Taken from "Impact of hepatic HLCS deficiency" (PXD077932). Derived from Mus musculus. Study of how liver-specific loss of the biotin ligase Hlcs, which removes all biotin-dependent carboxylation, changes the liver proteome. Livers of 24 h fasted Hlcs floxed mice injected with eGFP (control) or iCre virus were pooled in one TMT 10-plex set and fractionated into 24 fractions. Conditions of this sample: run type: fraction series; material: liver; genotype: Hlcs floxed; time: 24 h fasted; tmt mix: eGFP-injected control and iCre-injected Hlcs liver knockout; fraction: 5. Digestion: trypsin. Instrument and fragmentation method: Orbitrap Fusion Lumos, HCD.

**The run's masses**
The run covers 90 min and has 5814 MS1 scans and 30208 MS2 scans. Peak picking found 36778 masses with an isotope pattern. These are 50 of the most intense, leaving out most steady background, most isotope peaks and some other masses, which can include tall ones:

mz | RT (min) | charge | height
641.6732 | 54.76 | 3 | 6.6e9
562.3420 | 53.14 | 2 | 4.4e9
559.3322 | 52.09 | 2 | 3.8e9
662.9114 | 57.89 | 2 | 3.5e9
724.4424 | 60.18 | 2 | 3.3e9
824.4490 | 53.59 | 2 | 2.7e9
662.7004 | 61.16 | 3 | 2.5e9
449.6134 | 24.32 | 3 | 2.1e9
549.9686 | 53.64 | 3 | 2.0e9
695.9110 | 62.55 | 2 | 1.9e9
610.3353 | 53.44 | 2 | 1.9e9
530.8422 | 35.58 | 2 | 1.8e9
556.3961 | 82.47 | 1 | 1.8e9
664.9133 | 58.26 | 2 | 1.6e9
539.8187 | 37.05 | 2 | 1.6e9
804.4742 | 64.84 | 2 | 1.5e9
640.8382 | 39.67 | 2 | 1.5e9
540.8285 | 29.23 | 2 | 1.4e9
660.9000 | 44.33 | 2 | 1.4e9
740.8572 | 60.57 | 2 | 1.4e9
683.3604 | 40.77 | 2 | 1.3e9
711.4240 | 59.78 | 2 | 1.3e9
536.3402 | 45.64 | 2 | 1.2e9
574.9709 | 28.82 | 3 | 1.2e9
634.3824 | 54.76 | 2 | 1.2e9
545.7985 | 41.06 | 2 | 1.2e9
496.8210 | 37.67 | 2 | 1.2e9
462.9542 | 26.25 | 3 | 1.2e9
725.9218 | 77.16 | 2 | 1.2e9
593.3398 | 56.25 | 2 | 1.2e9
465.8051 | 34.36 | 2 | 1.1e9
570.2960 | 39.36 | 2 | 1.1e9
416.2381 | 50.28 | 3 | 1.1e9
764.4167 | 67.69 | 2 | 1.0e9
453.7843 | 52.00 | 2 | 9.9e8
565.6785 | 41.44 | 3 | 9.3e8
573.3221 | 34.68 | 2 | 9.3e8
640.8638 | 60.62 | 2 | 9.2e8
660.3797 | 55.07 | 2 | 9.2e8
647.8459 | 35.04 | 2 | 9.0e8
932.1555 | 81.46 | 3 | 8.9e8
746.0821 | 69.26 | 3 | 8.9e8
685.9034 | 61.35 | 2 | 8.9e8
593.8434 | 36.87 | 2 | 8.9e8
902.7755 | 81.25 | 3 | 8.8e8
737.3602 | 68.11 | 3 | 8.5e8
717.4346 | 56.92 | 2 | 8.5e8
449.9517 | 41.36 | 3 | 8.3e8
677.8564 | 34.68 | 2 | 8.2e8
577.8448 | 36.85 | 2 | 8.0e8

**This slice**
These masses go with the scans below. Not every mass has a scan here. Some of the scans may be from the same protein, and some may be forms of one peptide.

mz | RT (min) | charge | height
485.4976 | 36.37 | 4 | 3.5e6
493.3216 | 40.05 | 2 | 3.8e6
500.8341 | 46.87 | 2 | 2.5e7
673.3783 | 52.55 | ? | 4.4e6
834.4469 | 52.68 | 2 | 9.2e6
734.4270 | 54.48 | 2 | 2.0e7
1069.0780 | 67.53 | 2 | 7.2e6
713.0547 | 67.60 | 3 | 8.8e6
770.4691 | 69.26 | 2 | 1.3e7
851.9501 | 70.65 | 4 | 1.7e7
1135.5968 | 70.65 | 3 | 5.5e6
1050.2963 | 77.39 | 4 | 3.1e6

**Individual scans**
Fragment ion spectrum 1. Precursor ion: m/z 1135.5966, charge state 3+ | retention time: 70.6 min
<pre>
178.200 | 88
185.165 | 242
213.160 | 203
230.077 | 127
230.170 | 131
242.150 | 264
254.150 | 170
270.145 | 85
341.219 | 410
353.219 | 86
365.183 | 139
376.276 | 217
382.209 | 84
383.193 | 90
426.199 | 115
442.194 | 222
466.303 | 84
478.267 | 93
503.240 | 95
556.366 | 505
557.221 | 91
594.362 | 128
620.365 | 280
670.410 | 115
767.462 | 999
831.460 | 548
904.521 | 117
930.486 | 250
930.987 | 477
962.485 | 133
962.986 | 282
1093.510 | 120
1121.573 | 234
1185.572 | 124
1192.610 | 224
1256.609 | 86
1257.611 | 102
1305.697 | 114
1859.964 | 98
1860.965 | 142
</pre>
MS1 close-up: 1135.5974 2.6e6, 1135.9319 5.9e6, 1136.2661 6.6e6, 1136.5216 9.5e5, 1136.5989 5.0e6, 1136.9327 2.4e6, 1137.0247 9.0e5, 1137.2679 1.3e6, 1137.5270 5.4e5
Fragment annotation:
mz,ion
376.276,y1
620.365,y3
831.460,y5
1185.572,y8
1256.609,y9
962.485,y16 2+
213.160,b2
341.219,b3
556.366,y3-CH4SO
670.410,y4-CH4SO
767.462,y5-CH4SO
904.521,y6-CH4SO
1121.573,y8-CH4SO
1192.610,y9-CH4SO
1305.697,y10-CH4SO
1859.964,y16-CH4SO
930.486,y16-CH4SO 2+
594.362,b6-H2O
185.165,a2
242.150,internal LAG
270.145,internal PAT
383.193,internal VDPA
442.194,internal PATGD
230.170,tag ion
930.987,y16-CH4SO 2+ 13C
962.986,y16 2+ 13C
1257.611,y9 13C
1860.965,y16-CH4SO 13C
Likeliest peptide: VIQLGTLVDNLTVDPATGDILAGC[Carbamidomethyl]HPNPM[Oxidation]K[TMT6plex] (confidence 0.85); else another sequence or form (confidence 0.15)
Source protein: Serum paraoxonase/lactonase 3 (Pon3, Q62087)

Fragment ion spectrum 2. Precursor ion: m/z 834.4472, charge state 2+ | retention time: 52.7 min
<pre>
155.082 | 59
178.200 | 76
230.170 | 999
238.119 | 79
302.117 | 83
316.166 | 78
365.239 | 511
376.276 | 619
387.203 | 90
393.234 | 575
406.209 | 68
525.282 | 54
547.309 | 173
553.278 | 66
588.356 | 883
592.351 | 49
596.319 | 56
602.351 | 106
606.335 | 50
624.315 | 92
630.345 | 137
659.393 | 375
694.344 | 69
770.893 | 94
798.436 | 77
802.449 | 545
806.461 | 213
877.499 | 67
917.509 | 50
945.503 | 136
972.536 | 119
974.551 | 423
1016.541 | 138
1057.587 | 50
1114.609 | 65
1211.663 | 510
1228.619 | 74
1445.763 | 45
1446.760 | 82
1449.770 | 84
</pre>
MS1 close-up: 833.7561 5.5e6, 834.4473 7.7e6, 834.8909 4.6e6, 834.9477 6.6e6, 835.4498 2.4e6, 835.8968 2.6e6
Fragment annotation:
mz,ion
376.276,y1
588.356,y3
659.393,y4
806.461,y5
877.499,y6
974.551,y7
393.234,b1
547.309,b3
694.344,b4
1057.587,y8-CH4SO
1114.609,y9-CH4SO
1211.663,y10-CH4SO
630.345,b4-CH4SO
798.436,b6-CH4SO
945.503,b7-CH4SO
1016.541,b8-CH4SO
1228.619,b10-CH4SO
365.239,a1
802.449,prec-CH4SO 2+
155.082,internal PG
302.117,internal PGM[Oxidation]
316.166,internal PAF
387.203,internal PAFA
230.170,tag ion
Likeliest peptide: [TMT6plex]-YPGM[Oxidation]PAFAPDK[TMT6plex] (confidence 0.99)
Source protein: Serum paraoxonase/lactonase 3 (Pon3, Q62087)

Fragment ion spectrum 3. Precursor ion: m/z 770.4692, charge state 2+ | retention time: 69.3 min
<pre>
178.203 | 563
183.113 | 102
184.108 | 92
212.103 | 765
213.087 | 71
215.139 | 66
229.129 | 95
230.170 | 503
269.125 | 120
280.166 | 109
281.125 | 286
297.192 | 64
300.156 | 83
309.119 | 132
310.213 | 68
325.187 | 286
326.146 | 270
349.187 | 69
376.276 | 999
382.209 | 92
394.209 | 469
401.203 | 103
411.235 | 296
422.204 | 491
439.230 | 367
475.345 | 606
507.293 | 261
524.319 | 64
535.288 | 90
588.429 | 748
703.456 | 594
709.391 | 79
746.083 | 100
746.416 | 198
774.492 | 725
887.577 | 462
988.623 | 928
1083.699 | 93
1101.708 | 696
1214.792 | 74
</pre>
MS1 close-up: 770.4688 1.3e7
Fragment annotation:
mz,ion
376.276,y1
475.345,y2
588.429,y3
703.456,y4
774.492,y5
887.577,y6
988.623,y7
1101.708,y8
1214.792,y9
212.103,b3
326.146,b4
439.230,b5
1083.699,y8-H2O
309.119,b4-NH3
422.204,b5-NH3
535.288,b6-NH3
184.108,a3
411.235,a5
215.139,internal IT
269.125,internal GPN
300.156,internal LAD
325.187,internal PNI
382.209,internal GPNI
401.203,internal TLAD
230.170,tag ion
Likeliest peptide: GGPNIITLADIVK[TMT6plex] (confidence 0.99)
Source protein: Casein kinase II subunit alpha (Csnk2a1, Q60737)

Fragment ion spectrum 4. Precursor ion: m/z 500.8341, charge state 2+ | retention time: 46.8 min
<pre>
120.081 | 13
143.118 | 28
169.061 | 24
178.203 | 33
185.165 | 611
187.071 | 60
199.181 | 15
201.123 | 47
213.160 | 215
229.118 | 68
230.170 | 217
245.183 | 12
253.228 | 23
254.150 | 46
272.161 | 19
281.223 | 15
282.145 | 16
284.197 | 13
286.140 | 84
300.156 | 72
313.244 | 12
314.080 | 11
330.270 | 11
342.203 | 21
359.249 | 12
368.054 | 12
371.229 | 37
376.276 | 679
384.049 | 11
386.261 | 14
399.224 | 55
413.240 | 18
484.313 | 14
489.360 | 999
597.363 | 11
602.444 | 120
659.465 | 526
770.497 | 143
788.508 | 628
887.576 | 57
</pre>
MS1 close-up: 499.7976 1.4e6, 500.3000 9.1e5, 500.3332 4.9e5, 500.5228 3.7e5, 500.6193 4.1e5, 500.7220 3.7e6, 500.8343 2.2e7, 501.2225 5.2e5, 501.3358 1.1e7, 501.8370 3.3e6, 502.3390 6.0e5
Fragment annotation:
mz,ion
376.276,y1
489.360,y2
602.444,y3
659.465,y4
788.508,y5
887.576,y6
213.160,b2
342.203,b3
399.224,b4
359.249,y1-NH3
770.497,y5-H2O
185.165,a2
371.229,a4
169.061,internal EG-H2O
187.071,internal EG
201.123,internal VE-CO
229.118,internal VE
282.145,internal EGI-H2O
284.197,internal GIL
286.140,internal VEG
300.156,internal EGI
413.240,internal EGIL
230.170,tag ion
Likeliest peptide: IVEGILK[TMT6plex] (confidence 0.99)
Source protein: Elongin-B (Elob, P62869)

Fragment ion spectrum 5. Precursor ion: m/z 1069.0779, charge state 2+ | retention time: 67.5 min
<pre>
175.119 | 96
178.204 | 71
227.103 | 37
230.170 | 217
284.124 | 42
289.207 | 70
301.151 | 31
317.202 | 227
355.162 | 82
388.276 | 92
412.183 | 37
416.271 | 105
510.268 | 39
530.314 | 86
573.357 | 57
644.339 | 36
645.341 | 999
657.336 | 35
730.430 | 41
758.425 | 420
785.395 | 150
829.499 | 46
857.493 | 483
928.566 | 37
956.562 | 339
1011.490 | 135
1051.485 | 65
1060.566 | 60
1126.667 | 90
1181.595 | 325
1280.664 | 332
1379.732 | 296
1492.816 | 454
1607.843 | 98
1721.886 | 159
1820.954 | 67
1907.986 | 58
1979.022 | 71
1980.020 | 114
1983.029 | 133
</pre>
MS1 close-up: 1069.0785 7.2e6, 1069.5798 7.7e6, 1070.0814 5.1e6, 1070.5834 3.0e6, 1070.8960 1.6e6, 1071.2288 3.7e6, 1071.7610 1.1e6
Fragment annotation:
mz,ion
175.119,y1
510.268,y4
657.336,y5
785.395,y6
1011.490,y8
1181.595,y10
1280.664,y11
1379.732,y12
1492.816,y13
1607.843,y14
1721.886,y15
1820.954,y16
317.202,b1
416.271,b2
530.314,b3
645.341,b4
758.425,b5
857.493,b6
956.562,b7
1126.667,b9
1051.485,y9-NH3
289.207,a1
388.276,a2
730.430,a5
829.499,a6
928.566,a7
1060.566,prec-NH3 2+
227.103,internal PE
284.124,internal GPE
355.162,internal PEQ
412.183,internal GPEQ
230.170,tag ion
Likeliest peptide: [TMT6plex]-SVNDIVVLGPEQFYATR (confidence 0.99)
Source protein: Serum paraoxonase/lactonase 3 (Pon3, Q62087)

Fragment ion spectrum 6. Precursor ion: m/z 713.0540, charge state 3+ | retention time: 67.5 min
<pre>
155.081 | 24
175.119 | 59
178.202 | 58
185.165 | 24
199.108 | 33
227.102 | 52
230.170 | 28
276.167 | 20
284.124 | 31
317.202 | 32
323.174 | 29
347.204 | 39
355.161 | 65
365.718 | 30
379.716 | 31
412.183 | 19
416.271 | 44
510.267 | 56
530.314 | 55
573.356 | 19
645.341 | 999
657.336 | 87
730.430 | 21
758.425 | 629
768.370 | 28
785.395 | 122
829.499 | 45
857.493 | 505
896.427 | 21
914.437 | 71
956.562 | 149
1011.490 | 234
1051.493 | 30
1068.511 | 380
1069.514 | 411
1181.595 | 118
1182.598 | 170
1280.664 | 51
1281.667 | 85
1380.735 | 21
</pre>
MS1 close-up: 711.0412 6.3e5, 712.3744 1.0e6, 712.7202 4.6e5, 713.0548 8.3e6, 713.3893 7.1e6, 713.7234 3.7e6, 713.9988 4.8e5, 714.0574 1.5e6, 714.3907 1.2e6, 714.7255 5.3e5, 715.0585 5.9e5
Same neutral mass as scan 5, in a different charge state and at about the same time. Shared peaks include scan 5's b7, y1, y4, y5, y6, y8, y10 and y11.
Fragment annotation:
mz,ion
175.119,y1
276.167,y2
347.204,y3
510.267,y4
657.336,y5
785.395,y6
914.437,y7
1011.490,y8
1068.511,y9
1181.595,y10
1280.664,y11
317.202,b1
416.271,b2
530.314,b3
645.341,b4
758.425,b5
857.493,b6
956.562,b7
768.370,y6-NH3
896.427,y7-H2O
1051.493,y9-NH3
730.430,a5
829.499,a6
155.081,internal GP
199.108,internal PE-CO
227.102,internal PE
284.124,internal GPE
355.161,internal PEQ
412.183,internal GPEQ
230.170,tag ion
1069.514,y9 13C
1182.598,y10 13C
Likeliest peptide: [TMT6plex]-SVNDIVVLGPEQFYATR (confidence 0.99)
Source protein: Serum paraoxonase/lactonase 3 (Pon3, Q62087)

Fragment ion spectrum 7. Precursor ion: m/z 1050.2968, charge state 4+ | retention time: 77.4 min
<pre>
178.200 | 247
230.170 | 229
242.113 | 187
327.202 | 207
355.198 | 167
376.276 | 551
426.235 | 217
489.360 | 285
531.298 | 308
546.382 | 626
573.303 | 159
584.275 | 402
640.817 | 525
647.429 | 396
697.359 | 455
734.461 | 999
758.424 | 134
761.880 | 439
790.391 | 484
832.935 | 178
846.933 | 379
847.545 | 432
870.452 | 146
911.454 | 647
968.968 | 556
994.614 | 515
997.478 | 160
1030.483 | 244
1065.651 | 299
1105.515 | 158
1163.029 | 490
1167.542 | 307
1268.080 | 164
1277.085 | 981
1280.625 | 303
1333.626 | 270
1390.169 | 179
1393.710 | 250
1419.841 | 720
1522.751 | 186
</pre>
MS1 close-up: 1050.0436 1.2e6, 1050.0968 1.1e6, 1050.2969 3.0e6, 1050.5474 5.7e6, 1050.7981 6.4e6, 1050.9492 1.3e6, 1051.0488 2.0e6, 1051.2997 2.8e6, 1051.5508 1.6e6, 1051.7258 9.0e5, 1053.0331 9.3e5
Fragment annotation:
mz,ion
376.276,y1
489.360,y2
546.382,y3
647.429,y4
734.461,y5
847.545,y6
994.614,y7
1065.651,y8
1419.841,y12
531.298,b3
870.452,b6
1030.483,b7
1167.542,b8
584.275,b8 2+
1280.625,b9
640.817,b9 2+
1393.710,b10
697.359,b10 2+
1522.751,b11
761.880,b11 2+
790.391,b12 2+
846.933,b13 2+
911.454,b14 2+
968.968,b15 2+
997.478,b16 2+
1105.515,b18 2+
1163.029,b19 2+
1277.085,b21 2+
1333.626,b22 2+
1390.169,b23 2+
1268.080,b21-H2O 2+
242.113,internal PSG
355.198,internal LPSG
426.235,internal PSGLA
573.303,internal PSGLAF
230.170,tag ion
Likeliest peptide: [TMT6plex]-ATEPQNC[Carbamidomethyl]HLIEGLEN[Deamidated]GSEDIDILPSGLAFISTGLK[TMT6plex] (confidence 0.98)
Source protein: Serum paraoxonase/lactonase 3 (Pon3, Q62087)

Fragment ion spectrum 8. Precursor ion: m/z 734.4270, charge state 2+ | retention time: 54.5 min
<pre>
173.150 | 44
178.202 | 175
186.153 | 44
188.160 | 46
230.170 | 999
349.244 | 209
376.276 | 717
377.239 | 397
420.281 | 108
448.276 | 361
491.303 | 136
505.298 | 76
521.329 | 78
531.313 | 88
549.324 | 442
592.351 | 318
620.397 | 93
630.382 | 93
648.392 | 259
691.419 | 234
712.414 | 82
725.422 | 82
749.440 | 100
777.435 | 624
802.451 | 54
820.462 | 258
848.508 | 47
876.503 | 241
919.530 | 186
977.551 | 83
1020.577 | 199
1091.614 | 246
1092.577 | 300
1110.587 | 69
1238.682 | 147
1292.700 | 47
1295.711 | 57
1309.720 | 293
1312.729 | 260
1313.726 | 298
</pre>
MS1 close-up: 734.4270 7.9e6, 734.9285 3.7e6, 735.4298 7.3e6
Fragment annotation:
mz,ion
376.276,y1
491.303,y2
592.351,y3
691.419,y4
820.462,y5
919.530,y6
1020.577,y7
1091.614,y8
377.239,b1
448.276,b2
549.324,b3
648.392,b4
777.435,b5
876.503,b6
977.551,b7
1092.577,b8
802.451,y5-H2O
531.313,b3-H2O
630.382,b4-H2O
349.244,a1
420.281,a2
521.329,a3
620.397,a4
749.440,a5
848.508,a6
725.422,prec-H2O 2+
230.170,tag ion
Likeliest peptide: [TMT6plex]-FATVEVTDK[TMT6plex] (confidence 0.99)
Source protein: Heme-binding protein 1 (Hebp1, Q9R257)

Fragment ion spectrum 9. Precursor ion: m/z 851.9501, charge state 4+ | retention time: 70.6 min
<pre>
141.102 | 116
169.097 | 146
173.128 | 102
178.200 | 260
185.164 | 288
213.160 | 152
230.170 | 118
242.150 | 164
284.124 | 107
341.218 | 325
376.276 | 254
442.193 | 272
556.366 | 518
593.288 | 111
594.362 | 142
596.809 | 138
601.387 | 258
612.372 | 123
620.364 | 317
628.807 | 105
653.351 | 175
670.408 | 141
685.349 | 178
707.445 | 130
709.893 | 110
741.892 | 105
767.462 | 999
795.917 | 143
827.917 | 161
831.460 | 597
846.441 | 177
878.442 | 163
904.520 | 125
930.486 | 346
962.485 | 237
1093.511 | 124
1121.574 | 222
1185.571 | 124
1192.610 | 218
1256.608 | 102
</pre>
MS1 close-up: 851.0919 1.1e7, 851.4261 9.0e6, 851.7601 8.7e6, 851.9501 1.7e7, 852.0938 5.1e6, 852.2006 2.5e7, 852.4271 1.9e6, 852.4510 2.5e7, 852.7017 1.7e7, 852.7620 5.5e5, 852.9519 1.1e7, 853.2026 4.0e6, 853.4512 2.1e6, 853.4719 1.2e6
The same neutral mass as scan 1, in a different charge state and at about the same time. Shared peaks include scan 1's b2, b3, y1, y3, y5, y8, y9 and y16 2+.
Fragment annotation:
mz,ion
376.276,y1
620.364,y3
831.460,y5
1185.571,y8
593.288,y8 2+
1256.608,y9
628.807,y9 2+
685.349,y10 2+
741.892,y11 2+
827.917,y13 2+
878.442,y14 2+
962.485,y16 2+
213.160,b2
341.218,b3
612.372,b6
556.366,y3-CH4SO
670.408,y4-CH4SO
767.462,y5-CH4SO
904.520,y6-CH4SO
1121.574,y8-CH4SO
1192.610,y9-CH4SO
596.809,y9-CH4SO 2+
653.351,y10-CH4SO 2+
709.893,y11-CH4SO 2+
795.917,y13-CH4SO 2+
846.441,y14-CH4SO 2+
930.486,y16-CH4SO 2+
594.362,b6-H2O
707.445,b7-H2O
185.164,a2
141.102,internal PA-CO
169.097,internal PA
242.150,internal IQ
284.124,internal DPA
442.193,internal PATGD
230.170,tag ion
Likeliest peptide: VIQLGTLVDNLTVDPATGDILAGC[Carbamidomethyl]HPNPM[Oxidation]K[TMT6plex] (confidence 0.85); else another sequence or form (confidence 0.15)
Source protein: Serum paraoxonase/lactonase 3 (Pon3, Q62087)

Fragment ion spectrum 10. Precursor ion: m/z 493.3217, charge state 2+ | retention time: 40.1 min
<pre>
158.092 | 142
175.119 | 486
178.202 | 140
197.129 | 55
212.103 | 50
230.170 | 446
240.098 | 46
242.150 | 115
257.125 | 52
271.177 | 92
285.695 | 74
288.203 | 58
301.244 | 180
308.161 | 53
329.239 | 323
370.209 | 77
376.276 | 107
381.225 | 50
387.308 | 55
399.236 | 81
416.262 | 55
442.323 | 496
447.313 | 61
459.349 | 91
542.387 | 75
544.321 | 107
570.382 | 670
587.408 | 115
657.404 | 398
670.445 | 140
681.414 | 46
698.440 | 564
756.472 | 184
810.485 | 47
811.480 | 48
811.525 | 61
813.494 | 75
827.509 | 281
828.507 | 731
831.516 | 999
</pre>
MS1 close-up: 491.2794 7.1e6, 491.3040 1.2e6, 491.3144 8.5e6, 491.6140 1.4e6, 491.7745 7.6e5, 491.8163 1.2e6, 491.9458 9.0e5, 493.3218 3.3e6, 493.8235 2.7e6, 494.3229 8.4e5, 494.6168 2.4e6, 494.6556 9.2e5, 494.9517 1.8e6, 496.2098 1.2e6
Fragment annotation:
mz,ion
175.119,y1
288.203,y2
416.262,y3
544.321,y5
657.404,y6
329.239,b1
442.323,b2
570.382,b4
698.440,b5
811.525,b6
158.092,y1-NH3
271.177,y2-NH3
399.236,y3-NH3
681.414,b5-NH3
301.244,a1
542.387,a4
670.445,a5
242.150,internal QL
257.125,internal AGQ
370.209,internal LAGQ
230.170,tag ion
Likeliest peptide: [TMT6plex]-VLAGQLR (confidence 0.95)
Source protein: RecQ-mediated genome instability protein 2 (Rmi2, Q3UPE3)

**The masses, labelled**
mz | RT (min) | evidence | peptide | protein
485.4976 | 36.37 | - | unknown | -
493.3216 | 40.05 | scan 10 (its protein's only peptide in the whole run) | [TMT6plex]-VLAGQLR | Rmi2 (rests on one peptide)
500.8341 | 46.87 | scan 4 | IVEGILK[TMT6plex] | Elob
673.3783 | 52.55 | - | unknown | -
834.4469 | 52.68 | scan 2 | [TMT6plex]-YPGM[Oxidation]PAFAPDK[TMT6plex] | Pon3
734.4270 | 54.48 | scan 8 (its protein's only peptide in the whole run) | [TMT6plex]-FATVEVTDK[TMT6plex] | Hebp1 (rests on one peptide)
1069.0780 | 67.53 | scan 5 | [TMT6plex]-SVNDIVVLGPEQFYATR | Pon3
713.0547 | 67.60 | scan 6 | [TMT6plex]-SVNDIVVLGPEQFYATR | Pon3
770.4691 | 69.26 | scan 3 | GGPNIITLADIVK[TMT6plex] | Csnk2a1
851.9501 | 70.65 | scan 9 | VIQLGTLVDNLTVDPATGDILAGC[Carbamidomethyl]HPNPM[Oxidation]K[TMT6plex] | Pon3
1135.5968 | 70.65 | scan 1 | VIQLGTLVDNLTVDPATGDILAGC[Carbamidomethyl]HPNPM[Oxidation]K[TMT6plex] | Pon3
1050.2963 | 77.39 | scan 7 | [TMT6plex]-ATEPQNC[Carbamidomethyl]HLIEGLEN[Deamidated]GSEDIDILPSGLAFISTGLK[TMT6plex] | Pon3

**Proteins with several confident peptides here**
- Scans 1, 2, 5, 6, 7 and 9: 4 peptides of Serum paraoxonase/lactonase 3 (Pon3, Q62087). These scans cover residues 36-81, 165-181 and 260-289 of its 354 residues.